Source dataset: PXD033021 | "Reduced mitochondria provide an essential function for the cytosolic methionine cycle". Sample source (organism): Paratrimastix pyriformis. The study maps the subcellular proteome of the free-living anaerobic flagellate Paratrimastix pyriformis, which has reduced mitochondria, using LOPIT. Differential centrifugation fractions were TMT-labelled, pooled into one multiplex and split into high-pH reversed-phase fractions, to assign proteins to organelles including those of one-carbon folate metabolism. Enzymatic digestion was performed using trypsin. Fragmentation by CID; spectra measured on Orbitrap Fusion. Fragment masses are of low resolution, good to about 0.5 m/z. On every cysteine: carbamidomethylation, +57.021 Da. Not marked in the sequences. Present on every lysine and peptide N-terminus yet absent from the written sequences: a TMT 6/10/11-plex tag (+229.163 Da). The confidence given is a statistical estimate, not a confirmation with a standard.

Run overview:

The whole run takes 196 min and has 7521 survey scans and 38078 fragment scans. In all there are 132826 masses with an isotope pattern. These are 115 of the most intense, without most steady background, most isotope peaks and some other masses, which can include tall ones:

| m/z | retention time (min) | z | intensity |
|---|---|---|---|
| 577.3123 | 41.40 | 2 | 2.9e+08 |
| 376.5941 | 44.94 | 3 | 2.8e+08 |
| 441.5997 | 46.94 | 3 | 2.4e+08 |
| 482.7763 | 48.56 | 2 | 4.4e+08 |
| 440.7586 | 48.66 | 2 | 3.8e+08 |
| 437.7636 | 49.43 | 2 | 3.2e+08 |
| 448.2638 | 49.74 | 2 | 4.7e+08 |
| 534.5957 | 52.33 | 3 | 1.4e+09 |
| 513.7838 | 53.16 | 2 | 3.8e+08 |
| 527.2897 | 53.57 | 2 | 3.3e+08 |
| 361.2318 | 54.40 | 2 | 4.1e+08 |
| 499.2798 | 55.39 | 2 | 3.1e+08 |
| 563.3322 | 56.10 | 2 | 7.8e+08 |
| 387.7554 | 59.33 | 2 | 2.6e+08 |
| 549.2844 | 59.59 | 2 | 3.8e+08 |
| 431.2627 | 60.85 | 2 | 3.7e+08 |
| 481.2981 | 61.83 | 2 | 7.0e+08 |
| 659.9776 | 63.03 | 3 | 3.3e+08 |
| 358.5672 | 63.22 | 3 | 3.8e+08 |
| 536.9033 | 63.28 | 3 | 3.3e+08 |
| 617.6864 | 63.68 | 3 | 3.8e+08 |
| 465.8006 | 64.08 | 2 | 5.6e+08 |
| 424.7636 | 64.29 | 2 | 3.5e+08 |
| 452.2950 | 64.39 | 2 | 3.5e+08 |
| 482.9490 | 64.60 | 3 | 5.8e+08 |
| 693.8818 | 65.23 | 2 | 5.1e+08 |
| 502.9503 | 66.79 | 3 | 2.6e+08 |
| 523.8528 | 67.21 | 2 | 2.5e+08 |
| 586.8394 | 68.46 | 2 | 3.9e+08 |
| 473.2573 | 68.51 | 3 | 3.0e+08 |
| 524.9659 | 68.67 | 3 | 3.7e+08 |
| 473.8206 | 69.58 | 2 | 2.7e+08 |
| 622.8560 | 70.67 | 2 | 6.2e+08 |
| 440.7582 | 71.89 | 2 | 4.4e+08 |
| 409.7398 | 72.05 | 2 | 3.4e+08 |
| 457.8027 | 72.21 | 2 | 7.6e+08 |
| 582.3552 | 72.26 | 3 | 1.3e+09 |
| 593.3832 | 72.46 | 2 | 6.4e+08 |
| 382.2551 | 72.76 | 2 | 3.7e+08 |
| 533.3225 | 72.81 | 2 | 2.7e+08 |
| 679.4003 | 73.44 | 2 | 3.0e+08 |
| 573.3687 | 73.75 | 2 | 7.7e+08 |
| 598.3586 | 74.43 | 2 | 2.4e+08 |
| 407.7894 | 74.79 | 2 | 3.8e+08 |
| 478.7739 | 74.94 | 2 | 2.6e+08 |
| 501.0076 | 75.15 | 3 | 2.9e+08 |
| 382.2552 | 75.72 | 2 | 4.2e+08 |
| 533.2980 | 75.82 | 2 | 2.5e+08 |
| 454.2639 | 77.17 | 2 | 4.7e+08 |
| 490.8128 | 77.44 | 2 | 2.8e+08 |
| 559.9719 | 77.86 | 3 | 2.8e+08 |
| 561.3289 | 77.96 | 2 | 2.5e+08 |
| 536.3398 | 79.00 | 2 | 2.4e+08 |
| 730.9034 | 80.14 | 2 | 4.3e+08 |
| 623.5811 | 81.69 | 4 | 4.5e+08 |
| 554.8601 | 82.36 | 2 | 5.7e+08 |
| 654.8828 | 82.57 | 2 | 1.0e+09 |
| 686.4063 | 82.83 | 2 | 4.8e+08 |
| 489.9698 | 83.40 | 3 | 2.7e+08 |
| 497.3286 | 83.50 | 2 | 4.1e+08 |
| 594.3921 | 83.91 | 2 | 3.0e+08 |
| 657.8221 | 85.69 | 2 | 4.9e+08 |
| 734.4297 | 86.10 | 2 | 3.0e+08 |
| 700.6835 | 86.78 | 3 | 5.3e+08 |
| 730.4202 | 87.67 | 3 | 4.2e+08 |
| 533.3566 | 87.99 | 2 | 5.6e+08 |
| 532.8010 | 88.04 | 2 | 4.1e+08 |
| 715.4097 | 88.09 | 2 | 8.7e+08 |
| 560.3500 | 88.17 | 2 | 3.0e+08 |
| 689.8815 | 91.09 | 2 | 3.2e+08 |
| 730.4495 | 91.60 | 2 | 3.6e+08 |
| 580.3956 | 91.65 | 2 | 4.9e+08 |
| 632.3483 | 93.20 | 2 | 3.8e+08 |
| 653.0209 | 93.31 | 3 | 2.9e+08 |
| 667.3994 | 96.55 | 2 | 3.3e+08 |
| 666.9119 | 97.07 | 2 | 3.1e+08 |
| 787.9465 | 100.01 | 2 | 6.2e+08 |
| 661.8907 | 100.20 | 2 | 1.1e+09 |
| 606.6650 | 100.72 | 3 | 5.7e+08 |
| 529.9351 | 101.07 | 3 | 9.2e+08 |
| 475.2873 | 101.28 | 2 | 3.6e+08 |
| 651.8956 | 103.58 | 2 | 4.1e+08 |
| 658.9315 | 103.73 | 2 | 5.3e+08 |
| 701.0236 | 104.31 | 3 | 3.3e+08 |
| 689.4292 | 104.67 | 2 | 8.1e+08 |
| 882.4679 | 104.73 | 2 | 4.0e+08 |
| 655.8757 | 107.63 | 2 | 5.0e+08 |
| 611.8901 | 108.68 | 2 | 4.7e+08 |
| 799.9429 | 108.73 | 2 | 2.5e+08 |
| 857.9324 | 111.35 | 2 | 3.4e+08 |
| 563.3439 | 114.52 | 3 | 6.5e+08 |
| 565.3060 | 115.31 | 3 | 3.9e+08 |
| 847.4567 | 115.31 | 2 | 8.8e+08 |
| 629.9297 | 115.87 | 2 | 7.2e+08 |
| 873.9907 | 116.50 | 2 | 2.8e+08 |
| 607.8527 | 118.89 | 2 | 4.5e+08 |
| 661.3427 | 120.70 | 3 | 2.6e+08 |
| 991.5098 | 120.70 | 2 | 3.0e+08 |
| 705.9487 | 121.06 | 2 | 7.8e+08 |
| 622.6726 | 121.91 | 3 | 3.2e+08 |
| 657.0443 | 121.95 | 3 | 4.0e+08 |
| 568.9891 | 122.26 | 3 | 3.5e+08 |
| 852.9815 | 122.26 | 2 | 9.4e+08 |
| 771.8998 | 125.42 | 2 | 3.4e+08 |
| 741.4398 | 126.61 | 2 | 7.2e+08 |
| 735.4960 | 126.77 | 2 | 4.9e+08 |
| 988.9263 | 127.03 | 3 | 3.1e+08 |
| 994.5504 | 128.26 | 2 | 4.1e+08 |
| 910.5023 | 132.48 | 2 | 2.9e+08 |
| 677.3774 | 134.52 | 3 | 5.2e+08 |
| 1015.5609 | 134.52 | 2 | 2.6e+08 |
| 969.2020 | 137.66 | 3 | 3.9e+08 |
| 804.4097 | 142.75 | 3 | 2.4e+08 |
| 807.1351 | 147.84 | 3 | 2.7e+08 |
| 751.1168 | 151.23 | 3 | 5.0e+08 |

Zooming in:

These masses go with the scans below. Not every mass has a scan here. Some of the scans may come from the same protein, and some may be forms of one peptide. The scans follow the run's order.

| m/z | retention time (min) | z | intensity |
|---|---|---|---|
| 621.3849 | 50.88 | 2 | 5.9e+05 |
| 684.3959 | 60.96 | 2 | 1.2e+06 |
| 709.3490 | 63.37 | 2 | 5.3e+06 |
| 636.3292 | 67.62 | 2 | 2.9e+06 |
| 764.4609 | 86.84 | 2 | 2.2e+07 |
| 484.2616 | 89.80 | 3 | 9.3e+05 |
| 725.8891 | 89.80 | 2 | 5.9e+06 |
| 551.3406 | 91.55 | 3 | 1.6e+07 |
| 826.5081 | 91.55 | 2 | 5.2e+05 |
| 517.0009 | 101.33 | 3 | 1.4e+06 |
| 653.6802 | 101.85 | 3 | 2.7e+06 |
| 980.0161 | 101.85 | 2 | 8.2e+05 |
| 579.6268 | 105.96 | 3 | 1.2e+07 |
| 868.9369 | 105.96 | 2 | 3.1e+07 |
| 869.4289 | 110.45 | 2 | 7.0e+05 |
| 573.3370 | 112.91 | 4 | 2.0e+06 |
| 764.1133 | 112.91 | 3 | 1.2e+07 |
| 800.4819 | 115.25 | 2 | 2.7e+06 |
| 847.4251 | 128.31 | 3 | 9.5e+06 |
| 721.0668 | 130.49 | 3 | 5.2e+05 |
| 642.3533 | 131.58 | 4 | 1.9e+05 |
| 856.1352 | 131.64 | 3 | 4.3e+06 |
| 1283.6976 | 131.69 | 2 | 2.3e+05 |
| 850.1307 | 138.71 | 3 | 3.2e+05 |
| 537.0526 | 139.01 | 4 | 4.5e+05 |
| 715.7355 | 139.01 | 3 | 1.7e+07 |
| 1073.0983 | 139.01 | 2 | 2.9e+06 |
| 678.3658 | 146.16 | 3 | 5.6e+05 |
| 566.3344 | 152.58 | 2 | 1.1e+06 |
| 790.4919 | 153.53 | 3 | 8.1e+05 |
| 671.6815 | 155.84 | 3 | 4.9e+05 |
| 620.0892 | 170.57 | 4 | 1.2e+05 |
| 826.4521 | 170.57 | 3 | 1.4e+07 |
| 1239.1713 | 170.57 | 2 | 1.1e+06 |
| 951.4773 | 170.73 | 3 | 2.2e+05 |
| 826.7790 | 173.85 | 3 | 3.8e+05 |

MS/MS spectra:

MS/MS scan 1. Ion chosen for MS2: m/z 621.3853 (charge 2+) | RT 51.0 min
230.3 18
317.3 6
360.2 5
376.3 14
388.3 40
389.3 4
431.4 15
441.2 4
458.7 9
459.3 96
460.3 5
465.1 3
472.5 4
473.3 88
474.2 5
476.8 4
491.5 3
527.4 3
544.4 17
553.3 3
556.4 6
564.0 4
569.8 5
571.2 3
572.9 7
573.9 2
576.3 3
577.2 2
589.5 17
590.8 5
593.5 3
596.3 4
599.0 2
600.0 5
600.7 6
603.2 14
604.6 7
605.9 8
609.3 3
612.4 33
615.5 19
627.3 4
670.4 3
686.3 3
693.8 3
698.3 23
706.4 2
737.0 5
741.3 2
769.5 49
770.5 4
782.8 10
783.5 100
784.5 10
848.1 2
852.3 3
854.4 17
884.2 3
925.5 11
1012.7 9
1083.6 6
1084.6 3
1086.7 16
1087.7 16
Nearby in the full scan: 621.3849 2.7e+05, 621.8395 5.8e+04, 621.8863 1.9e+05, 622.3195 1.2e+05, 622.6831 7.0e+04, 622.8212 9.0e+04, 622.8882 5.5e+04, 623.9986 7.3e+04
Ion assignments: {"b1": 317.3, "a2": 360.2, "y1": 376.3, "b2": 388.3, "b2 M+1": 389.3, "a3": 431.4, "b3-H2O": 441.2, "b3": 459.3, "b3 M+1": 460.3, "y2": 473.3, "y2 M+1": 474.2, "y3-NH3": 527.4, "y3": 544.4, "b4": 556.4, "b5-H2O": 609.3, "prec-H2O++": 612.4, "y4": 615.5, "b5": 627.3, "a6": 670.4, "b6": 698.3, "b7": 769.5, "b7 M+1": 770.5, "y6": 783.5, "y6 M+1": 784.5, "y7": 854.4, "y8": 925.5}
Possible peptides:
* SAAPAAAPK (confident)
From: Narbonolide/10-deoxymethynolide synthase PikA1 (PAPYR_8948, A0ABQ8U9J5)

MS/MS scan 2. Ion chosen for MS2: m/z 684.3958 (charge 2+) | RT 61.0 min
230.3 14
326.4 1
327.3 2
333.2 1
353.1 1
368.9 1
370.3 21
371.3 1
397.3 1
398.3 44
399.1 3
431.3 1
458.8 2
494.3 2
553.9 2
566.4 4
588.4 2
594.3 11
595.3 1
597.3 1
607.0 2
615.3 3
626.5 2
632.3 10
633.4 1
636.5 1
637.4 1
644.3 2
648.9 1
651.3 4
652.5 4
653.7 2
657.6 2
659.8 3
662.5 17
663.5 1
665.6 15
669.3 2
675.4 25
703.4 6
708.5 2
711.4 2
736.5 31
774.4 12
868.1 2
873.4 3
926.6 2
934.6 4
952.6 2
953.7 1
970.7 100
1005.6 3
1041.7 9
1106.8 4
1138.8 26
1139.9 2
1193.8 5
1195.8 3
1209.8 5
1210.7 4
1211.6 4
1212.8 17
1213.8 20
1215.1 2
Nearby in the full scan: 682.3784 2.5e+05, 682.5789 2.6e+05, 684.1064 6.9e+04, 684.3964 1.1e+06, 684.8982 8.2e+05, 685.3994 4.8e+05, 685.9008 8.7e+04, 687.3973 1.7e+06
Ion assignments: {"b1": 327.3, "a2": 370.3, "b2": 398.3, "a4": 566.4, "b4": 594.3, "b4 M+1": 595.3, "y6-NH3": 615.3, "y6": 632.3, "y6 M+1": 633.4, "b5": 665.6, "prec-H2O++": 675.4, "y7": 703.4, "a6": 708.5, "b6": 736.5, "y8": 774.4, "y9": 873.4, "b8": 934.6, "y10-H2O": 952.6, "y10-H2O M+1": 953.7, "y10": 970.7, "b9": 1005.6, "y11": 1041.7, "b10": 1106.8, "b11": 1193.8}
Possible peptides:
* PAPVAAPTATSR (confident)
From: Narbonolide/10-deoxymethynolide synthase PikA1 (PAPYR_8948, A0ABQ8U9J5)

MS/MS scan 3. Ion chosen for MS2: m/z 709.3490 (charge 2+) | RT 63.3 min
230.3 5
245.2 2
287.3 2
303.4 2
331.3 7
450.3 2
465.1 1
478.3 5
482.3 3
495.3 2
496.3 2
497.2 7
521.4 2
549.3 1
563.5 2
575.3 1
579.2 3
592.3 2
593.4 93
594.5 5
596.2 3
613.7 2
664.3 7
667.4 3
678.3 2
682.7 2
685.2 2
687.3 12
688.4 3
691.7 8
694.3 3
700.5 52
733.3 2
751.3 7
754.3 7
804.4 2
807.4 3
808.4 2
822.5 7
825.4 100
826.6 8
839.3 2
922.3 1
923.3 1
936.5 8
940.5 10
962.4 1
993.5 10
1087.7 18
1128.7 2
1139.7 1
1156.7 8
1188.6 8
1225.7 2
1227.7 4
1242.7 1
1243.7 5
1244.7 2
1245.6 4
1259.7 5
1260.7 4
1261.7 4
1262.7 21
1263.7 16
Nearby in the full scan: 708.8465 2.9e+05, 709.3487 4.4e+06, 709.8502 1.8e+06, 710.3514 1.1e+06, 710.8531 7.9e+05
Ion assignments: {"y2-NH3": 245.2, "a1": 303.4, "b1": 331.3, "b2": 478.3, "y4": 482.3, "y5-NH3": 579.2, "b3": 593.4, "b3 M+1": 594.5, "y5": 596.2, "b4": 664.3, "y6": 667.4, "prec-H2O++": 700.5, "b5-H2O": 733.3, "b5": 751.3, "y7": 754.3, "y8-H2O": 807.4, "b6": 822.5, "y8": 825.4, "b7": 936.5, "y9": 940.5, "b8": 993.5, "y10": 1087.7, "a9": 1128.7, "b9": 1156.7, "b10": 1243.7, "b10 M+1": 1244.7}
Possible peptides:
* TFDASANGYSR (confident)
From: Narbonolide/10-deoxymethynolide synthase PikA1 (PAPYR_8948, A0ABQ8U9J5)

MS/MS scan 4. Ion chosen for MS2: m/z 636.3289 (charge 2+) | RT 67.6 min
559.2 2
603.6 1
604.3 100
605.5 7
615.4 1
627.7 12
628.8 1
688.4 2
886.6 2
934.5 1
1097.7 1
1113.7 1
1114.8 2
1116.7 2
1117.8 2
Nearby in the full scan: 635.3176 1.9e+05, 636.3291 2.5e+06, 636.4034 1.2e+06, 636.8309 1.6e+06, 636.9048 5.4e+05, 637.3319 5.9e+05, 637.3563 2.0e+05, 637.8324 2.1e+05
Ion assignments: {"b3": 559.2, "prec-H2O++": 627.7, "b4": 688.4, "b6": 934.5}
Possible peptides:
* SLEEM[Oxidation]VYR (fairly confident)
From: Narbonolide/10-deoxymethynolide synthase PikA1 (PAPYR_8948, A0ABQ8U9J5)

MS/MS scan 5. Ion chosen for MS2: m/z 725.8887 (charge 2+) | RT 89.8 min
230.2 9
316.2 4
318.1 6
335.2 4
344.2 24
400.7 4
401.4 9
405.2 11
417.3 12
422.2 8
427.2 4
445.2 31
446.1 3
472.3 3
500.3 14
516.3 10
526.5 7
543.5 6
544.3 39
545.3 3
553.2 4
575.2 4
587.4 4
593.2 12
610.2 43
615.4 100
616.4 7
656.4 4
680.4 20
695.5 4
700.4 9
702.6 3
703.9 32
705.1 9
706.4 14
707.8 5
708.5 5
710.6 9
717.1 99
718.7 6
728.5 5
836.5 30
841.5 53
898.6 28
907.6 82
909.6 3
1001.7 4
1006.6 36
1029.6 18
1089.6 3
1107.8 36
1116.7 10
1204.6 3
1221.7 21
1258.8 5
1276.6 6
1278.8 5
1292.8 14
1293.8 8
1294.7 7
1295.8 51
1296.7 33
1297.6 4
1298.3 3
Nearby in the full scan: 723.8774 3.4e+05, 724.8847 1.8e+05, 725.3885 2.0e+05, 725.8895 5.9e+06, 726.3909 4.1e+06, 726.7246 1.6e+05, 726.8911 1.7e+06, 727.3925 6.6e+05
Ion assignments: {"a1": 316.2, "y2-NH3": 318.1, "y2": 335.2, "b1": 344.2, "y3-NH3": 405.2, "a2": 417.3, "y3": 422.2, "b2-H2O": 427.2, "b2": 445.2, "b2 M+1": 446.1, "a3": 516.3, "b3-H2O": 526.5, "b3": 544.3, "b3 M+1": 545.3, "y4": 553.2, "a4": 587.4, "y5-NH3": 593.2, "y5": 610.2, "b4": 615.4, "b4 M+1": 616.4, "a5": 700.4, "y6-NH3": 706.4, "prec-H2O++": 717.1, "b5": 728.5, "y7": 836.5, "b6": 841.5, "b7": 898.6, "y8": 907.6, "a8": 1001.7, "y9": 1006.6, "b8": 1029.6, "y10-H2O": 1089.6, "y10": 1107.8, "b9": 1116.7, "b10": 1276.6}
Possible peptides:
* NTVAIIGMSCR (confident)
From: Narbonolide/10-deoxymethynolide synthase PikA1 (PAPYR_8948, A0ABQ8U9J5)

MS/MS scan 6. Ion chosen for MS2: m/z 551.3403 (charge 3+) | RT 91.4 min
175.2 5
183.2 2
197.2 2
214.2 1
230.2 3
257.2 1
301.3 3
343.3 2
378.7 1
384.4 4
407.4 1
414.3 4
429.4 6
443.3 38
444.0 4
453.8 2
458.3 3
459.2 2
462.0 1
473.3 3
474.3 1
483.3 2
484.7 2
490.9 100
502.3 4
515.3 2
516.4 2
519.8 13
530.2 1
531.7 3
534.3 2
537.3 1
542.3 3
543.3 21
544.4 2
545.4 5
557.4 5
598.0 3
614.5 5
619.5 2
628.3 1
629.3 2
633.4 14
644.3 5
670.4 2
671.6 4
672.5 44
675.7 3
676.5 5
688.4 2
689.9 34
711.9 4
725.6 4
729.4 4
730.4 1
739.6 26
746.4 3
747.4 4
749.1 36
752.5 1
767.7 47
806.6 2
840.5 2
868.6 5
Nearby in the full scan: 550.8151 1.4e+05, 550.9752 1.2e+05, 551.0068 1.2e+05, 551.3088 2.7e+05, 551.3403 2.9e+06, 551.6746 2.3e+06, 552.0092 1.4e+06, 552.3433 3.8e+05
Ion assignments: {"y1": 175.2, "b1": 301.3, "y7++": 384.4, "b2": 414.3, "b6++": 443.3, "y4": 458.3, "y9++": 490.9, "b3": 543.3, "b3 M+1": 544.4, "y5": 557.4, "b9++": 598.0, "b10++": 633.4, "y6": 670.4, "b4": 672.5, "y12++": 676.5, "b11++": 689.9, "b5": 729.4, "b5 M+1": 730.4, "b12++": 739.6, "y7": 767.7}
Possible peptides:
* ALEEGRPIVALVR (confident)
From: Narbonolide/10-deoxymethynolide synthase PikA1 (PAPYR_8948, A0ABQ8U9J5)

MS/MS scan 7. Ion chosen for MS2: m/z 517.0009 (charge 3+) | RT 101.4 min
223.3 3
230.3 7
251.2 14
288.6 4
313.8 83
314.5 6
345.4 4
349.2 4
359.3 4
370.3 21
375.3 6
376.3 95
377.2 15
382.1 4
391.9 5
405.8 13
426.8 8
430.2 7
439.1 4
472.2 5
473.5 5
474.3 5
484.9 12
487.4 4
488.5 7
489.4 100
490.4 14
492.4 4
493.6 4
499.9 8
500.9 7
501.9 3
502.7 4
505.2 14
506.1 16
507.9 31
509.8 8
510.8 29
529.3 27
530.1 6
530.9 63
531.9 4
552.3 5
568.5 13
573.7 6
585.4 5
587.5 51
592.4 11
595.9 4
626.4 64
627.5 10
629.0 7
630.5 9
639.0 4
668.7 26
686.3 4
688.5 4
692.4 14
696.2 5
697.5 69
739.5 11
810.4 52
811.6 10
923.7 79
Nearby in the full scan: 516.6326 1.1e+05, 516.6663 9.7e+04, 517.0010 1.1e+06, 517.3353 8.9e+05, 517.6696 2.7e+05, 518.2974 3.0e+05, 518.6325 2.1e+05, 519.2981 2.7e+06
Ion assignments: {"y3++ or b4++": 313.8, "b5++": 349.2, "y4++": 370.3, "y1": 376.3, "y1 M+1": 377.2, "b6++": 405.8, "y5++": 426.8, "b2": 430.2, "y2": 489.4, "y2 M+1": 490.4, "y7++": 510.8, "b3": 529.3, "b8++": 530.9, "b9++": 587.5, "y9++": 595.9, "y3 or b4": 626.4, "b5": 697.5, "y4": 739.5, "b6": 810.4, "b6 M+1": 811.6, "y6": 923.7}
Possible peptides:
* EAVPAILHLK (confident)
From: Narbonolide/10-deoxymethynolide synthase PikA1 (PAPYR_8948, A0ABQ8U9J5)

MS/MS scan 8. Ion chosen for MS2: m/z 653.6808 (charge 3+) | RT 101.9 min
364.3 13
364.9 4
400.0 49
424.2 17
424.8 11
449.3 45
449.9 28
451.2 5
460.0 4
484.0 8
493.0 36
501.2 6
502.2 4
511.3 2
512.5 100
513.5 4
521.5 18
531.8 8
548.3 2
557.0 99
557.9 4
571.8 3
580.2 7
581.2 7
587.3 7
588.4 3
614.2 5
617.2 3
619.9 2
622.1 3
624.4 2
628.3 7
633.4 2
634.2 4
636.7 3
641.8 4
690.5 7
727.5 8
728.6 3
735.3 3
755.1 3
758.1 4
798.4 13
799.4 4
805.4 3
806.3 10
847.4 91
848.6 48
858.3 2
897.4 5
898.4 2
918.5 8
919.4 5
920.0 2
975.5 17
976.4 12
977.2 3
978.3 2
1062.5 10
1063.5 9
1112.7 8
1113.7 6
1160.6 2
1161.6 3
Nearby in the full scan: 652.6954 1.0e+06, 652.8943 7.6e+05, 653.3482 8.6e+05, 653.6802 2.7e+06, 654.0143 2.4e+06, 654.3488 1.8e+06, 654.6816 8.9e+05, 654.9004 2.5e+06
Ion assignments: {"b5++": 364.3, "b6++": 400.0, "y7++": 424.2, "b7++": 449.3, "y3": 451.2, "b8-H2O++": 484.0, "b8++": 493.0, "b9-H2O++": 512.5, "b9++": 521.5, "y10++": 531.8, "b10++": 557.0, "y4": 580.2, "y5-H2O": 633.4, "b13++": 690.5, "b5": 727.5, "b5 M+1": 728.6, "b14++": 755.1, "b6": 798.4, "b6 M+1": 799.4, "y7": 847.4, "y8": 918.5, "y8 M+1": 919.4, "y9": 975.5, "y9 M+1": 976.4, "y10": 1062.5, "y10 M+1": 1063.5, "b10": 1112.7, "b10 M+1": 1113.7, "y11": 1161.6}
Possible peptides:
* APVMVAVSGAPVAEM[Oxidation]ER (confident)
From: Narbonolide/10-deoxymethynolide synthase PikA1 (PAPYR_8948, A0ABQ8U9J5)

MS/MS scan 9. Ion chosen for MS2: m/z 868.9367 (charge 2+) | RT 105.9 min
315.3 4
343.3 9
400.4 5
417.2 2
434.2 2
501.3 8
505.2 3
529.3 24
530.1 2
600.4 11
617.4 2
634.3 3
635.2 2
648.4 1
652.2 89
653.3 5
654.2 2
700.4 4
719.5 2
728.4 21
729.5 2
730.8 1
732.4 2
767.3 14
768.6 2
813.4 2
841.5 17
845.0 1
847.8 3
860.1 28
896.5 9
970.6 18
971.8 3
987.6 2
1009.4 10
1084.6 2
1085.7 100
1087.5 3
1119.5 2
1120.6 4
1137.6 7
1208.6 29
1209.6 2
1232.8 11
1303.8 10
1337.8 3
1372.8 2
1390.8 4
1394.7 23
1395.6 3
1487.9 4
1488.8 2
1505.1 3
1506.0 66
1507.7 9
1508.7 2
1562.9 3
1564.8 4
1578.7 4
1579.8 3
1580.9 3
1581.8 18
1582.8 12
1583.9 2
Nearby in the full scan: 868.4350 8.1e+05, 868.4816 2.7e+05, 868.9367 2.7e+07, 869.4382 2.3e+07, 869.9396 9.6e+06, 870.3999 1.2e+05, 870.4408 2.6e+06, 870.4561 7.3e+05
Ion assignments: {"a1": 315.3, "b1": 343.3, "b2": 400.4, "y4-NH3": 417.2, "y4": 434.2, "a3": 501.3, "b3": 529.3, "b3 M+1": 530.1, "b4": 600.4, "y6-H2O": 634.3, "y6": 652.2, "y6 M+1": 653.3, "a5": 700.4, "b5": 728.4, "b5 M+1": 729.5, "y7": 767.3, "b6": 841.5, "prec-H2O++": 860.1, "y8": 896.5, "b7": 970.6, "y9": 1009.4, "b8": 1085.7, "y10-H2O": 1119.5, "y10-NH3": 1120.6, "y10": 1137.6, "y11": 1208.6, "y11 M+1": 1209.6, "b9": 1232.8, "b10": 1303.8, "y12": 1337.8, "b11-H2O": 1372.8, "b11": 1390.8, "y13": 1394.7, "y13 M+1": 1395.6, "b12-H2O": 1487.9, "b12": 1506.0, "b13": 1562.9}
Possible peptides:
* LGEAQIEDFASDGR (confident)
From: Narbonolide/10-deoxymethynolide synthase PikA1 (PAPYR_8948, A0ABQ8U9J5)

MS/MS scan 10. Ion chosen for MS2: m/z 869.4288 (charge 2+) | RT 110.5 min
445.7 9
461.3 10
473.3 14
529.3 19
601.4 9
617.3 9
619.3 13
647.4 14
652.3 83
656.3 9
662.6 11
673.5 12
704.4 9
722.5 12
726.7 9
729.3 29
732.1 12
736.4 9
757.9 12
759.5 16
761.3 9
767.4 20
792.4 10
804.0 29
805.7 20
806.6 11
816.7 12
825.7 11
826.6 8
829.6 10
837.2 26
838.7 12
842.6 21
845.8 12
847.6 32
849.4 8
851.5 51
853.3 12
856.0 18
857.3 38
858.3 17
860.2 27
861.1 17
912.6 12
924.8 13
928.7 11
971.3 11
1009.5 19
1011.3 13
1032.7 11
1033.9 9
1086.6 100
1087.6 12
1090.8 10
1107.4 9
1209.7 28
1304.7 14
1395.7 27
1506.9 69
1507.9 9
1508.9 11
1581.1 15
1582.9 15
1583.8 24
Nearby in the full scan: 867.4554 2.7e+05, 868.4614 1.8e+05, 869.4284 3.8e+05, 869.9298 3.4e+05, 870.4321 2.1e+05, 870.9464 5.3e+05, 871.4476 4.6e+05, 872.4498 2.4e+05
Against scan 9, the neutral mass is about 0.98 Da heavier. The peaks in common include scan 9's b3, y6, y7 and y9.
Ion assignments: {"b3": 529.3, "y6": 652.3, "b5": 729.3, "y7": 767.4, "b6-NH3": 825.7, "b6": 842.6, "y9": 1009.5, "b8": 1086.6, "b8 M+1": 1087.6, "y11": 1209.7, "b10": 1304.7, "y13": 1395.7, "b12": 1506.9, "b12 M+1": 1507.9}
Possible peptides:
* LGEAQ[Deamidated]IEDFASDGR (leaning)
From: Narbonolide/10-deoxymethynolide synthase PikA1 (PAPYR_8948, A0ABQ8U9J5), if the peptide is right

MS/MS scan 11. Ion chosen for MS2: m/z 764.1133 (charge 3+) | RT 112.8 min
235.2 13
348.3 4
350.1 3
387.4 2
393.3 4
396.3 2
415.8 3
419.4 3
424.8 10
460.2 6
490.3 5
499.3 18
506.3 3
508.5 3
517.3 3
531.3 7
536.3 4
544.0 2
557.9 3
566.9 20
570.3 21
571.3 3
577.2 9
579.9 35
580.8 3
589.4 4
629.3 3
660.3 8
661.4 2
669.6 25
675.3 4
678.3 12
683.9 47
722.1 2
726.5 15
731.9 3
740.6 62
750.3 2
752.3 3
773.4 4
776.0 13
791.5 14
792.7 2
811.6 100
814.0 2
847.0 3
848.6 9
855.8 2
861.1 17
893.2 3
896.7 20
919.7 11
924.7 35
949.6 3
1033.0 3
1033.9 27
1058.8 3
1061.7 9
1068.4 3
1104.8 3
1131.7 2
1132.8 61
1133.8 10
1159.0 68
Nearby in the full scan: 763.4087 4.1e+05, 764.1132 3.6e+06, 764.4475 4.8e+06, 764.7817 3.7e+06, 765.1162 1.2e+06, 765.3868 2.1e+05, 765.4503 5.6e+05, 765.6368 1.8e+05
Ion assignments: {"b1": 393.3, "b6++": 424.8, "y4": 499.3, "b2": 506.3, "b9++": 566.9, "y5": 570.3, "y5 M+1": 571.3, "b3": 577.2, "y11++": 579.9, "y6": 669.6, "b4 or y13-NH3++": 678.3, "b11++": 683.9, "y7": 740.6, "b13++": 776.0, "b5": 791.5, "y8 or b14++": 811.6, "b6": 848.6, "b15++": 861.1, "y18++": 893.2, "b16++": 896.7, "b7": 919.7, "y9": 924.7, "y19++": 949.6, "b8": 1033.9, "b19++": 1058.8, "y10": 1061.7, "a9": 1104.8, "b9": 1132.8, "b9 M+1": 1133.8, "y11": 1159.0}
Possible peptides:
* YIATIGANVPHIAAVAPVQR (confident)
From: Narbonolide/10-deoxymethynolide synthase PikA1 (PAPYR_8948, A0ABQ8U9J5)

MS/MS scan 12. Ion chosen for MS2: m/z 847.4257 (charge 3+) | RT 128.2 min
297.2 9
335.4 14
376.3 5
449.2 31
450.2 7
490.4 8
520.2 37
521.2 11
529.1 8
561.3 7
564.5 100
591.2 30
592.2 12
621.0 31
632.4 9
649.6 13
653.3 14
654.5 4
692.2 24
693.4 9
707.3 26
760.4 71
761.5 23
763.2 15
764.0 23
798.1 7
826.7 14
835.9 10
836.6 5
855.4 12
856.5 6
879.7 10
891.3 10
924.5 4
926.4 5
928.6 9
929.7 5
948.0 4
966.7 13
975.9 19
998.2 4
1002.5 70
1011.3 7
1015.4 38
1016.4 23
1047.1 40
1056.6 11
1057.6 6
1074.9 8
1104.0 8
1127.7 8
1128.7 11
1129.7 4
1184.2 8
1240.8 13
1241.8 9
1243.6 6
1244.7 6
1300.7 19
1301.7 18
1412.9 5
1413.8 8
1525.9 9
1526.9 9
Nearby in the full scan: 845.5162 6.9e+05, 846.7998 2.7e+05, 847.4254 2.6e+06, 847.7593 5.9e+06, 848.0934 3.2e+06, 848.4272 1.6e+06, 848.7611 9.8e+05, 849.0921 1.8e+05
Ion assignments: {"y3": 449.2, "y3 M+1": 450.2, "b2": 490.4, "y4": 520.2, "y4 M+1": 521.2, "b3": 561.3, "b9++ or y9++": 564.5, "y5": 591.2, "y5 M+1": 592.2, "b10++": 621.0, "b4": 632.4, "b11++": 649.6, "y6": 692.2, "y6 M+1": 693.4, "y12++": 707.3, "b5": 760.4, "b5 M+1": 761.5, "b13++": 763.2, "y7": 855.4, "y7 M+1": 856.5, "y16++": 891.3, "b7": 928.6, "b7 M+1": 929.7, "b16-H2O++": 966.7, "b16++": 975.9, "b17-H2O++": 1002.5, "y8": 1015.4, "y8 M+1": 1016.4, "b8": 1056.6, "b8 M+1": 1057.6, "b9": 1127.7, "b10": 1240.8, "b10 M+1": 1241.8, "y10": 1243.6, "y10 M+1": 1244.7, "y11": 1300.7, "y11 M+1": 1301.7, "b12": 1412.9, "b13": 1525.9, "b13 M+1": 1526.9}
Possible peptides:
* FIAAQPAQALGDICYTAANCR (confident)
From: Narbonolide/10-deoxymethynolide synthase PikA1 (PAPYR_8948, A0ABQ8U9J5)

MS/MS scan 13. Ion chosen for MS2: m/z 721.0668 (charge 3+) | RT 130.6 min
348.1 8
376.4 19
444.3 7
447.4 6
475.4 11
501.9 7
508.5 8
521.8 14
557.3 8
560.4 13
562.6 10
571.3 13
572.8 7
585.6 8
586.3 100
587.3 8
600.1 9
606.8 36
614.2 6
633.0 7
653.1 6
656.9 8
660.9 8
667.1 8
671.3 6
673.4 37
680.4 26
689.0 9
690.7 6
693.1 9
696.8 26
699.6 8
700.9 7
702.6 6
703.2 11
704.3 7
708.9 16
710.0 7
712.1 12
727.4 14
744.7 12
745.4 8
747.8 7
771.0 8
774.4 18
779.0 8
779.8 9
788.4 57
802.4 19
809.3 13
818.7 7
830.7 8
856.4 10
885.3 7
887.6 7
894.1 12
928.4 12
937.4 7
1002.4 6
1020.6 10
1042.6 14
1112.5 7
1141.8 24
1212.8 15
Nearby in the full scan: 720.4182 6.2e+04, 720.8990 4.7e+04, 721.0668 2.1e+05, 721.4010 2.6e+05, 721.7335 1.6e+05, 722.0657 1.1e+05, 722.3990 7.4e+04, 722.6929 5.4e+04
Ion assignments: {"y1": 376.4, "b2": 444.3, "y6++": 475.4, "b8++": 521.8, "b3": 557.3, "y8++": 560.4, "b9-H2O++": 562.6, "b9++": 571.3, "y3": 586.3, "y3 M+1": 587.3, "b10++": 606.8, "b4": 614.2, "b11-H2O++": 671.3, "y4": 673.4, "b11++": 680.4, "y11-H2O++": 708.9, "b5": 727.4, "y12++": 774.4, "b13++": 788.4, "y5": 802.4, "b6": 856.4, "y7": 1020.6, "b8": 1042.6, "b10": 1212.8}
Possible peptides:
* DVLGLEGEVAM[Oxidation]ESPLK (confident)
From: Narbonolide/10-deoxymethynolide synthase PikA1 (PAPYR_8948, A0ABQ8U9J5)

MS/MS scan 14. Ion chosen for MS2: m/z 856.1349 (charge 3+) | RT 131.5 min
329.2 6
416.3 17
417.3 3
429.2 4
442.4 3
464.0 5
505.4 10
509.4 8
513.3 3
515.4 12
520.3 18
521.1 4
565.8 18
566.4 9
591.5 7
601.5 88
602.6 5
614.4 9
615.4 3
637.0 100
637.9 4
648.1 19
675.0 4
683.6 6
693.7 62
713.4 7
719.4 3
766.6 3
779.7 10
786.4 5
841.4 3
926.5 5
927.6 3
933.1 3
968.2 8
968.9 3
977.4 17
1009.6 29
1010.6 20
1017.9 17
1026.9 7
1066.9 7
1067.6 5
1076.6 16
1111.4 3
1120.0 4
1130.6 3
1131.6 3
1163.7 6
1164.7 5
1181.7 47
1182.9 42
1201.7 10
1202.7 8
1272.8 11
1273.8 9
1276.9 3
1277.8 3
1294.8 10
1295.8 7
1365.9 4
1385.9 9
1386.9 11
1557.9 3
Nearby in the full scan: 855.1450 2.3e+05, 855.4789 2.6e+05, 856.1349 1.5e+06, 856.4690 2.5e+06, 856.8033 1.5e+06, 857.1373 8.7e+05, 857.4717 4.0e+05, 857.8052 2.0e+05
Ion assignments: {"y3": 329.2, "y4": 416.3, "y4 M+1": 417.3, "b2": 442.4, "y10++": 505.4, "b8++": 509.4, "b3": 513.3, "y5": 515.4, "b9++": 565.8, "y12++": 591.5, "b10++": 601.5, "y6": 614.4, "y6 M+1": 615.4, "b11++": 637.0, "y13++": 648.1, "y14++": 683.6, "b12++": 693.7, "y7": 713.4, "y16-H2O++": 766.6, "b14++": 779.7, "b6": 786.4, "b18-H2O++": 968.2, "b18++": 977.4, "y10": 1009.6, "y10 M+1": 1010.6, "b19-H2O++": 1017.9, "b19++": 1026.9, "b20++": 1076.6, "b9": 1130.6, "b9 M+1": 1131.6, "y12-H2O": 1163.7, "y12": 1181.7, "y12 M+1": 1182.9, "b10": 1201.7, "b10 M+1": 1202.7, "b11": 1272.8, "b11 M+1": 1273.8, "y13": 1294.8, "y13 M+1": 1295.8, "y14": 1365.9, "b12": 1385.9, "b14": 1557.9}
Possible peptides:
* LVAGTDACLAAIN[Deamidated]GPAQVVVSGPR (fairly confident)
From: Narbonolide/10-deoxymethynolide synthase PikA1 (PAPYR_8948, A0ABQ8U9J5)

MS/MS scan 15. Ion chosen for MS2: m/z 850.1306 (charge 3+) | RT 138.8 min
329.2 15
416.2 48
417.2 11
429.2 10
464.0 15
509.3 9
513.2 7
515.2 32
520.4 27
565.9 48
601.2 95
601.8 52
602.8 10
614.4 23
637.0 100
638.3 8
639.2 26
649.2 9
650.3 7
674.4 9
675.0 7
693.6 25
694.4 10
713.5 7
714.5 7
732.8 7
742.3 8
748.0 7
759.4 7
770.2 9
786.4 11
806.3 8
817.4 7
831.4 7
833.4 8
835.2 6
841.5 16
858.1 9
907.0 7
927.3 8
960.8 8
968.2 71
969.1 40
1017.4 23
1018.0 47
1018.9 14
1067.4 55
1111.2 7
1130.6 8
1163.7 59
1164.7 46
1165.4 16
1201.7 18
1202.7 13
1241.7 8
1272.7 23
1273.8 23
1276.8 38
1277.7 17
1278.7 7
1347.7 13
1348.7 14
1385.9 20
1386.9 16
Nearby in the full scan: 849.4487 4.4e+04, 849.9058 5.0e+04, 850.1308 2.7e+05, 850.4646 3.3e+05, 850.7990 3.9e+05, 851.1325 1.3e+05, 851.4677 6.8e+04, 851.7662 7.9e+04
Relative to scan 14, this peptide measures about 18.01 Da lighter. The peaks in common include scan 14's b11++, b12, b12++, y3, y4, y5, y6 and y7. Moved by the same mass, divided by the ion's charge: scan 14's b18++ to 968.2, b19++ to 1018.0, b20++ to 1067.4, y12 to 1163.7, y13 to 1276.8.
Ion assignments: {"y3": 329.2, "y4": 416.2, "y4 M+1": 417.2, "b7++": 429.2, "b8++": 509.3, "y5": 515.2, "b9++": 565.9, "y6": 614.4, "b11++": 637.0, "y13++": 639.2, "y14++": 674.4, "b12++": 693.6, "y7": 713.5, "b13-H2O++": 732.8, "b13++": 742.3, "b6": 786.4, "y8": 841.5, "b18++": 968.2, "b19++": 1018.0, "b20++": 1067.4, "b9": 1130.6, "y12": 1163.7, "y12 M+1": 1164.7, "b10": 1201.7, "b10 M+1": 1202.7, "b11": 1272.7, "y13": 1276.8, "y13 M+1": 1277.7, "y14": 1347.7, "y14 M+1": 1348.7, "b12": 1385.9, "b12 M+1": 1386.9}
Possible peptides:
* LVAGTDACLAAIN[Ammonia-loss]GPAQVVVSGPR (leaning)
From: Narbonolide/10-deoxymethynolide synthase PikA1 (PAPYR_8948, A0ABQ8U9J5), if the peptide is right

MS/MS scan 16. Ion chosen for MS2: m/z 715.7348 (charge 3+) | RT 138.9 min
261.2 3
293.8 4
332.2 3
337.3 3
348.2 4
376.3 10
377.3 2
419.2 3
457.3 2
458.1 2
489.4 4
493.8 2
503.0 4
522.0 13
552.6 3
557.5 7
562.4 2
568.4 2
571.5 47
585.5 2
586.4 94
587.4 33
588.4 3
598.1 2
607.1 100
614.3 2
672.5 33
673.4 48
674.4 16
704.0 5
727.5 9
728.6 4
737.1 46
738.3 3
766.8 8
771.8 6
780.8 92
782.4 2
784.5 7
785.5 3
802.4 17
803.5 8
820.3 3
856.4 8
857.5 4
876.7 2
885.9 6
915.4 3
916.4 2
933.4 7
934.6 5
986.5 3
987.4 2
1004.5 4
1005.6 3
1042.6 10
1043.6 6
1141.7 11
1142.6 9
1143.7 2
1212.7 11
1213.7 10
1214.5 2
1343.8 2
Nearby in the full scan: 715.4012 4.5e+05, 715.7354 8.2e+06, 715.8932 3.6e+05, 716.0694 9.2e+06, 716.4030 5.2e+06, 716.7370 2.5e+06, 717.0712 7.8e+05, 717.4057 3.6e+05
Against scan 13, the neutral mass is about 16.00 Da lighter. Recurring here: that scan's b8++, b9++, b10, b10++, y1, y3, y4 and y5. Moved by the same mass, divided by the ion's charge: that scan's b11++ to 672.5, b13++ to 780.8, y7 to 1004.5, y8++ to 552.6.
Ion assignments: {"y3++": 293.8, "y4++": 337.3, "y1": 376.3, "y1 M+1": 377.3, "y2": 489.4, "y7++": 503.0, "b8++": 522.0, "y8++": 552.6, "b3": 557.5, "y3-H2O": 568.4, "b9++": 571.5, "y3": 586.4, "y3 M+1": 587.4, "b10++": 607.1, "b4": 614.3, "b11++": 672.5, "y4": 673.4, "y4 M+1": 674.4, "b5": 727.5, "b5 M+1": 728.6, "b12++": 737.1, "b13++": 780.8, "y5-H2O": 784.5, "y5": 802.4, "y5 M+1": 803.5, "b6": 856.4, "b6 M+1": 857.5, "y6": 933.4, "y6 M+1": 934.6, "y7-H2O": 986.5, "y7-H2O M+1": 987.4, "y7": 1004.5, "y7 M+1": 1005.6, "b8": 1042.6, "b8 M+1": 1043.6, "b9": 1141.7, "b9 M+1": 1142.6, "b10": 1212.7, "b10 M+1": 1213.7, "b11": 1343.8}
Possible peptides:
* DVLGLEGEVAMESPLK (confident)
From: Narbonolide/10-deoxymethynolide synthase PikA1 (PAPYR_8948, A0ABQ8U9J5)

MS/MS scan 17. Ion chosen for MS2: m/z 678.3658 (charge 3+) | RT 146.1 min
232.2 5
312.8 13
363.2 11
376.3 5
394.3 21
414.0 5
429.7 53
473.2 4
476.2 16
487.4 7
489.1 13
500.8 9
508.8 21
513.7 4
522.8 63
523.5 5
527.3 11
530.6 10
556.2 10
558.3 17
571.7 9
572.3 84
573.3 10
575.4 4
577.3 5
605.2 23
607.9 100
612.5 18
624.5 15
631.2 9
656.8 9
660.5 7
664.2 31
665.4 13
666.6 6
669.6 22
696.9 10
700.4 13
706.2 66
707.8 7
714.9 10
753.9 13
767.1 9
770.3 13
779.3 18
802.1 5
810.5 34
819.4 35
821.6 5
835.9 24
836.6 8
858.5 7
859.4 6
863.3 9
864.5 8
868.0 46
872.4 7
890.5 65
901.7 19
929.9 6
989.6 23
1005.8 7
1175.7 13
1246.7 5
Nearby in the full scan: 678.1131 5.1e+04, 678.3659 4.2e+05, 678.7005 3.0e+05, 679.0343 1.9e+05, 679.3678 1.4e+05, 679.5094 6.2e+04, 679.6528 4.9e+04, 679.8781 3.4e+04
Ion assignments: {"y2": 232.2, "b4++": 312.8, "y3": 363.2, "b5++": 394.3, "b6++": 429.7, "y4": 476.2, "b3": 487.4, "b7++": 522.8, "b8++": 572.3, "y5": 605.2, "b9++": 607.9, "b10++": 664.2, "y6": 706.2, "b11++": 714.9, "b12-H2O++ or b5-NH3": 770.3, "b12++": 779.3, "y7": 819.4, "b13++": 835.9, "b6": 858.5, "y8-H2O": 872.4, "y8": 890.5, "b14++": 901.7, "b15++": 929.9, "y9": 989.6, "y10": 1175.7, "y11": 1246.7}
Possible peptides:
* VSAHYAWVALTELMGR (confident)
From: Narbonolide/10-deoxymethynolide synthase PikA1 (PAPYR_8948, A0ABQ8U9J5)

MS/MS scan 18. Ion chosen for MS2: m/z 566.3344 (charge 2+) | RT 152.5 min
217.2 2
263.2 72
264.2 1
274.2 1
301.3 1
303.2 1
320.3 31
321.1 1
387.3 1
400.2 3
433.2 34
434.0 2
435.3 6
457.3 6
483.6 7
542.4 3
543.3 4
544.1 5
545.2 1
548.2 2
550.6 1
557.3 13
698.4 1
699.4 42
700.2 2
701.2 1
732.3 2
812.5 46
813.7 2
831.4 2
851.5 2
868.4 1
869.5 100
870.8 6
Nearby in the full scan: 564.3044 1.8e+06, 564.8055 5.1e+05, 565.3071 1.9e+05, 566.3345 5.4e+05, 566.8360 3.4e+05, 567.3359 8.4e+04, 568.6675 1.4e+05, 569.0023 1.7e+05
Ion assignments: {"y2": 263.2, "y3": 320.3, "b2": 400.2, "y4": 433.2, "y4 M+1": 434.0, "b3": 457.3, "a4": 542.4, "y5-H2O": 544.1, "y5-H2O M+1": 545.2, "prec-H2O++": 557.3, "b5": 699.4, "b6": 812.5, "b7-H2O": 851.5, "b7": 869.5}
Possible peptides:
* AVGLELGPF (confident)
From: Narbonolide/10-deoxymethynolide synthase PikA1 (PAPYR_8948, A0ABQ8U9J5)

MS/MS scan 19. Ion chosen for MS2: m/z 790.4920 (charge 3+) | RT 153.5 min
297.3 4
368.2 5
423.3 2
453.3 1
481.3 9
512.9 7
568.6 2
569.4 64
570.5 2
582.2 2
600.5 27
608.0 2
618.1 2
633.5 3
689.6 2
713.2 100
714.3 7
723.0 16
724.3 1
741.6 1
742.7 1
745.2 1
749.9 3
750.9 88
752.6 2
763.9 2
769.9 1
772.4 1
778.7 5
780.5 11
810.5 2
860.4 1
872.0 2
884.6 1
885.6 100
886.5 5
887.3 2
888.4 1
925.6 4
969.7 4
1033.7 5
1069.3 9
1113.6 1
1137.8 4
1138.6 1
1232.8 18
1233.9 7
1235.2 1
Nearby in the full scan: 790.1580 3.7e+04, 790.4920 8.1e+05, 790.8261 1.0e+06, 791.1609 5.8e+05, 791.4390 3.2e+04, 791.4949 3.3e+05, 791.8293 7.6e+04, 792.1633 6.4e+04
Ion assignments: {"b5++": 512.9, "b6++": 569.4, "y6": 600.5, "y7": 713.2, "y7 M+1": 714.3, "b9++": 723.0, "b10++": 780.5, "b12++": 885.6, "y9": 925.6, "b14++": 969.7, "b15++": 1033.7, "b16++": 1069.3, "b6": 1137.8, "b6 M+1": 1138.6, "y12": 1232.8, "y12 M+1": 1233.9}
Possible peptides:
* KLNPLLPPLDPIPAQAIT (confident)
From: Narbonolide/10-deoxymethynolide synthase PikA1 (PAPYR_8948, A0ABQ8U9J5)

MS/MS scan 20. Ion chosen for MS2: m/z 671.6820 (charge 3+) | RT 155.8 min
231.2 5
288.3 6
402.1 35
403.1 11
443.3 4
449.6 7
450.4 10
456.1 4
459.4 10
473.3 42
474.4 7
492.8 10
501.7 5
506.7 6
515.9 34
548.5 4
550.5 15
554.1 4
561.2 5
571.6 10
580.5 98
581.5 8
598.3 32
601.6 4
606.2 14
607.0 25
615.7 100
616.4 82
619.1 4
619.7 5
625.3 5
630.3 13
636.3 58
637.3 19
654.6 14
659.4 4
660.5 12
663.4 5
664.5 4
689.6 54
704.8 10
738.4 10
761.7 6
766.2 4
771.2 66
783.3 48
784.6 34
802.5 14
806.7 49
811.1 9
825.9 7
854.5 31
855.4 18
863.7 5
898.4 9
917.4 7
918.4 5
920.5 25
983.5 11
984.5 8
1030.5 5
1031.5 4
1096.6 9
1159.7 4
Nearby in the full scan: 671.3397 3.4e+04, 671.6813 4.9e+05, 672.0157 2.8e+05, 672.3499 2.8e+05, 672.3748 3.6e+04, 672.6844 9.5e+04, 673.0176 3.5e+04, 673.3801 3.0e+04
Ion assignments: {"y2": 288.3, "y3": 402.1, "y3 M+1": 403.1, "y4-NH3": 456.1, "b6++": 459.4, "y4": 473.3, "y4 M+1": 474.4, "b7++": 515.9, "b8++": 580.5, "b3 or y10++": 606.2, "b9++": 615.7, "y5": 636.3, "y5 M+1": 637.3, "b10++": 689.6, "y12++": 704.8, "b11++": 771.2, "y6": 783.3, "b5": 802.5, "b12++": 806.7, "y14-H2O++": 825.9, "y7": 854.5, "y7 M+1": 855.4, "b6": 917.4, "b6 M+1": 918.4, "y8": 983.5, "y8 M+1": 984.5, "b7": 1030.5, "b7 M+1": 1031.5, "y9": 1096.6}
Possible peptides:
* DW[Trp->Kynurenin]APVDLEAFYANLR (fairly confident)
From: Narbonolide/10-deoxymethynolide synthase PikA1 (PAPYR_8948, A0ABQ8U9J5)

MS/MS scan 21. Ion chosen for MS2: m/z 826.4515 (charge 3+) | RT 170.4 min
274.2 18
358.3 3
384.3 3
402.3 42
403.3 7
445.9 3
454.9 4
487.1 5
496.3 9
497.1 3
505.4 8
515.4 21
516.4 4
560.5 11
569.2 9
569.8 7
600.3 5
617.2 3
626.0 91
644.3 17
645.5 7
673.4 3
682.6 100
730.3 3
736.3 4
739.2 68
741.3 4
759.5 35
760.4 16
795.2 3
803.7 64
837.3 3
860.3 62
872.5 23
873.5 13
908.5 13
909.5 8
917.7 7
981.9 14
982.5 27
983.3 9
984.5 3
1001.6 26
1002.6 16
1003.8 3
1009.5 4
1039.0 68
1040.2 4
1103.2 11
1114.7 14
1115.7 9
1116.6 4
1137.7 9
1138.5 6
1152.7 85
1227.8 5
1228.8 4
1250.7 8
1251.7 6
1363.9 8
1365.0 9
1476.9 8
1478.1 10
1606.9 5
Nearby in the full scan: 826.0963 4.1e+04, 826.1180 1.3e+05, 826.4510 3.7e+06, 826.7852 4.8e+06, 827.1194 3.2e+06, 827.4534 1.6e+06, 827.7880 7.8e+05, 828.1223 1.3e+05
Ion assignments: {"y2": 274.2, "y3-H2O": 384.3, "y3": 402.3, "y3 M+1": 403.3, "b7++": 505.4, "y4": 515.4, "y4 M+1": 516.4, "b9++": 626.0, "y5": 644.3, "b10-H2O++": 673.4, "b10++": 682.6, "b4": 736.3, "b11++": 739.2, "y6": 759.5, "y6 M+1": 760.4, "b12++": 803.7, "b5": 837.3, "b13++": 860.3, "y7": 872.5, "y7 M+1": 873.5, "b6": 908.5, "b6 M+1": 909.5, "b14++": 917.7, "b15++": 981.9, "y8": 1001.6, "y8 M+1": 1002.6, "b7": 1009.5, "b16++": 1039.0, "y9": 1114.7, "y9 M+1": 1115.7, "b8": 1137.7, "b8 M+1": 1138.5, "y10": 1227.8, "y10 M+1": 1228.8, "b9": 1250.7, "b9 M+1": 1251.7, "b10": 1363.9, "b11": 1476.9}
Possible peptides:
* VYDETATQLLLEIDELQVR (confident)
From: Narbonolide/10-deoxymethynolide synthase PikA1 (PAPYR_8948, A0ABQ8U9J5)

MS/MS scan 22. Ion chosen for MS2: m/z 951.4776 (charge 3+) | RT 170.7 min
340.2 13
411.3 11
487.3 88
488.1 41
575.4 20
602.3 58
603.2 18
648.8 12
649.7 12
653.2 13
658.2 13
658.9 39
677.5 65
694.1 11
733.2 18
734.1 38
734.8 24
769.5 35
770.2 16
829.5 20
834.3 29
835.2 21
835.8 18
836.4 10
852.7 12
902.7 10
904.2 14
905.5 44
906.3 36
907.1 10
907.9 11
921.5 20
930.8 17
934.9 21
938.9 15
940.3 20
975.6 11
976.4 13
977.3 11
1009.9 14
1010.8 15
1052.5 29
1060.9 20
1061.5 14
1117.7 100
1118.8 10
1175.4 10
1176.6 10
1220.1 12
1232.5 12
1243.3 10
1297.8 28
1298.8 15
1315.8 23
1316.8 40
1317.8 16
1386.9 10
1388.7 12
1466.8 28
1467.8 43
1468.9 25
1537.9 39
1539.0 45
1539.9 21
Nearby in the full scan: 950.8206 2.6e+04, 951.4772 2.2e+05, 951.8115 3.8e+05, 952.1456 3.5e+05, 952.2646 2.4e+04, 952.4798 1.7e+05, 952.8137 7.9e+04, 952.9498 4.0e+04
Ion assignments: {"y4": 487.3, "y5": 602.3, "y5 M+1": 603.2, "b10++": 677.5, "y13++": 694.1, "b11++": 734.1, "b12++": 769.5, "y7": 834.3, "y16++": 852.7, "y8 or b6": 905.5, "b15++": 938.9, "y9": 976.4, "y19++ or b17++": 1009.9, "b18++": 1060.9, "b11": 1466.8, "b12": 1537.9, "b12 M+1": 1539.0}
Possible peptides:
* VDQFDAPFFGIAPIEAATMDPSQR (fairly confident)
From: Narbonolide/10-deoxymethynolide synthase PikA1 (PAPYR_8948, A0ABQ8U9J5)

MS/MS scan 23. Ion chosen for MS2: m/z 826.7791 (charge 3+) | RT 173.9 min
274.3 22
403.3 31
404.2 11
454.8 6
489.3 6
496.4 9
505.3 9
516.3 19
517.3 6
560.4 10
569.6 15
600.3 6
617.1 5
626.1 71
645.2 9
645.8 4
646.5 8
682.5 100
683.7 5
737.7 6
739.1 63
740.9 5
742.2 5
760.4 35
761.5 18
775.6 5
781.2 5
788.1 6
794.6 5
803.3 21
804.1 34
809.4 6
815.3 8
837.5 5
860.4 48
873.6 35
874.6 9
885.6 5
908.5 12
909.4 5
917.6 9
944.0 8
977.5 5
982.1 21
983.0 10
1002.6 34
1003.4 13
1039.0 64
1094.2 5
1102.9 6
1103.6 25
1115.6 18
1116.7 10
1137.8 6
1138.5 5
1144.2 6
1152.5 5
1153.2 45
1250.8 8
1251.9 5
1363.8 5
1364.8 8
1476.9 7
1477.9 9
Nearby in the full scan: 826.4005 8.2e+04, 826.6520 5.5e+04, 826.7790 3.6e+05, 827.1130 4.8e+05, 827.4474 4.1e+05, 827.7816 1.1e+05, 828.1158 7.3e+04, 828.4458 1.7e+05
Relative to scan 21, the neutral mass is about 0.98 Da heavier. Shared peaks include scan 21's b11, b11++, b12++, b13++, b14++, b15++, b16++ and y2.
Ion assignments: {"y2": 274.3, "y3": 403.3, "y3 M+1": 404.2, "b7++": 505.3, "y4": 516.3, "y4 M+1": 517.3, "b8++": 569.6, "b9++": 626.1, "b10++": 682.5, "b11++": 739.1, "y6": 760.4, "y6 M+1": 761.5, "b12-H2O++": 794.6, "b12++": 803.3, "b5": 837.5, "b13++": 860.4, "y7": 873.6, "y7 M+1": 874.6, "b6": 908.5, "b6 M+1": 909.4, "b14++": 917.6, "b15++": 982.1, "y8": 1002.6, "y8 M+1": 1003.4, "b16++": 1039.0, "b17-H2O++": 1094.2, "y9": 1115.6, "y9 M+1": 1116.7, "b9": 1250.8, "b9 M+1": 1251.9, "b10": 1363.8, "b11": 1476.9}
Possible peptides:
* VYDETATQLLLEIDELQ[Deamidated]VR (confident)
From: Narbonolide/10-deoxymethynolide synthase PikA1 (PAPYR_8948, A0ABQ8U9J5)

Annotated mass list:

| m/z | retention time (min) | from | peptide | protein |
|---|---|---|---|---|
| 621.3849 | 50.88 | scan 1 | SAAPAAAPK | Narbonolide/10-deoxymethynolide synthase PikA1 (A0ABQ8U9J5) |
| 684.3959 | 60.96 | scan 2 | PAPVAAPTATSR | Narbonolide/10-deoxymethynolide synthase PikA1 (A0ABQ8U9J5) |
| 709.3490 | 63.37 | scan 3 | TFDASANGYSR | Narbonolide/10-deoxymethynolide synthase PikA1 (A0ABQ8U9J5) |
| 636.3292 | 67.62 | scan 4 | SLEEM[Oxidation]VYR | Narbonolide/10-deoxymethynolide synthase PikA1 (A0ABQ8U9J5) |
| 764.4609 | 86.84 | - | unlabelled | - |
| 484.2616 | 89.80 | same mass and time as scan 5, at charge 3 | NTVAIIGMSCR | Narbonolide/10-deoxymethynolide synthase PikA1 (A0ABQ8U9J5) |
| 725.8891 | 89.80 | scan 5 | NTVAIIGMSCR | Narbonolide/10-deoxymethynolide synthase PikA1 (A0ABQ8U9J5) |
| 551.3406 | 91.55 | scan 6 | ALEEGRPIVALVR | Narbonolide/10-deoxymethynolide synthase PikA1 (A0ABQ8U9J5) |
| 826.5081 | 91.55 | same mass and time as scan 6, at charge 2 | ALEEGRPIVALVR | Narbonolide/10-deoxymethynolide synthase PikA1 (A0ABQ8U9J5) |
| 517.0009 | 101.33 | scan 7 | EAVPAILHLK | Narbonolide/10-deoxymethynolide synthase PikA1 (A0ABQ8U9J5) |
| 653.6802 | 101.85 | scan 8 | APVMVAVSGAPVAEM[Oxidation]ER | Narbonolide/10-deoxymethynolide synthase PikA1 (A0ABQ8U9J5) |
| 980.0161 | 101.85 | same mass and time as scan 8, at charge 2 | APVMVAVSGAPVAEM[Oxidation]ER | Narbonolide/10-deoxymethynolide synthase PikA1 (A0ABQ8U9J5) |
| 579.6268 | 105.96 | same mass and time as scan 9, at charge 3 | LGEAQIEDFASDGR | Narbonolide/10-deoxymethynolide synthase PikA1 (A0ABQ8U9J5) |
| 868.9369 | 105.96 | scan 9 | LGEAQIEDFASDGR | Narbonolide/10-deoxymethynolide synthase PikA1 (A0ABQ8U9J5) |
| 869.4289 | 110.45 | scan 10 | LGEAQ[Deamidated]IEDFASDGR (uncertain) | Narbonolide/10-deoxymethynolide synthase PikA1 (A0ABQ8U9J5), if the peptide is right |
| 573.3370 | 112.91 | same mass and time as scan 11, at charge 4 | YIATIGANVPHIAAVAPVQR | Narbonolide/10-deoxymethynolide synthase PikA1 (A0ABQ8U9J5) |
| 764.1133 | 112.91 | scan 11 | YIATIGANVPHIAAVAPVQR | Narbonolide/10-deoxymethynolide synthase PikA1 (A0ABQ8U9J5) |
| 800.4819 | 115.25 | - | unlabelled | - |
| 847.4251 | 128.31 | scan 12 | FIAAQPAQALGDICYTAANCR | Narbonolide/10-deoxymethynolide synthase PikA1 (A0ABQ8U9J5) |
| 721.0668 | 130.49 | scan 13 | DVLGLEGEVAM[Oxidation]ESPLK | Narbonolide/10-deoxymethynolide synthase PikA1 (A0ABQ8U9J5) |
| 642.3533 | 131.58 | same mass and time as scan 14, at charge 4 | LVAGTDACLAAIN[Deamidated]GPAQVVVSGPR | Narbonolide/10-deoxymethynolide synthase PikA1 (A0ABQ8U9J5) |
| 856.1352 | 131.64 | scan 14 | LVAGTDACLAAIN[Deamidated]GPAQVVVSGPR | Narbonolide/10-deoxymethynolide synthase PikA1 (A0ABQ8U9J5) |
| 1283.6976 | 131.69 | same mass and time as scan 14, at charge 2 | LVAGTDACLAAIN[Deamidated]GPAQVVVSGPR | Narbonolide/10-deoxymethynolide synthase PikA1 (A0ABQ8U9J5) |
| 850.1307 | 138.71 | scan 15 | LVAGTDACLAAIN[Ammonia-loss]GPAQVVVSGPR (uncertain) | Narbonolide/10-deoxymethynolide synthase PikA1 (A0ABQ8U9J5), if the peptide is right |
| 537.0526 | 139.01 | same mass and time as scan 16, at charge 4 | DVLGLEGEVAMESPLK | Narbonolide/10-deoxymethynolide synthase PikA1 (A0ABQ8U9J5) |
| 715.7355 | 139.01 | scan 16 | DVLGLEGEVAMESPLK | Narbonolide/10-deoxymethynolide synthase PikA1 (A0ABQ8U9J5) |
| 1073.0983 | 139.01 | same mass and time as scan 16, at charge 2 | DVLGLEGEVAMESPLK | Narbonolide/10-deoxymethynolide synthase PikA1 (A0ABQ8U9J5) |
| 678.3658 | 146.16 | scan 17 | VSAHYAWVALTELMGR | Narbonolide/10-deoxymethynolide synthase PikA1 (A0ABQ8U9J5) |
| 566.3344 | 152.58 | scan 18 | AVGLELGPF | Narbonolide/10-deoxymethynolide synthase PikA1 (A0ABQ8U9J5) |
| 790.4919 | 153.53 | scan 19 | KLNPLLPPLDPIPAQAIT | Narbonolide/10-deoxymethynolide synthase PikA1 (A0ABQ8U9J5) |
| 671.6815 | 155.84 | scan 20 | DW[Trp->Kynurenin]APVDLEAFYANLR | Narbonolide/10-deoxymethynolide synthase PikA1 (A0ABQ8U9J5) |
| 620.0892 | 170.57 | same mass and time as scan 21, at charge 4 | VYDETATQLLLEIDELQVR | Narbonolide/10-deoxymethynolide synthase PikA1 (A0ABQ8U9J5) |
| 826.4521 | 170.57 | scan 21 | VYDETATQLLLEIDELQVR | Narbonolide/10-deoxymethynolide synthase PikA1 (A0ABQ8U9J5) |
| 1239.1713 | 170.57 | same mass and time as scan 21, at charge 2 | VYDETATQLLLEIDELQVR | Narbonolide/10-deoxymethynolide synthase PikA1 (A0ABQ8U9J5) |
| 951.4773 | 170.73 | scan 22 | VDQFDAPFFGIAPIEAATMDPSQR | Narbonolide/10-deoxymethynolide synthase PikA1 (A0ABQ8U9J5) |
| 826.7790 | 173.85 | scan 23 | VYDETATQLLLEIDELQ[Deamidated]VR | Narbonolide/10-deoxymethynolide synthase PikA1 (A0ABQ8U9J5) |

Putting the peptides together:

- Scans 1, 2, 3, 4, 5, 6, 7, 8, 9, 11, 12, 13, 14, 16, 17, 18, 19, 20, 21, 22 and 23: 19 peptides of Narbonolide/10-deoxymethynolide synthase PikA1 (PAPYR_8948, A0ABQ8U9J5). These scans cover residues 2663-2682, 2714-2729, 2796-2804, 2812-2823, 2829-2839, 2899-2922, 3057-3067, 3082-3094, 3198-3225, 3298-3318, 3341-3354, 3494-3534, 3905-3928, 4034-4052, 4077-4084 and 4135-4150 of its 17079 residues. Scans 10 and 15 may belong here too.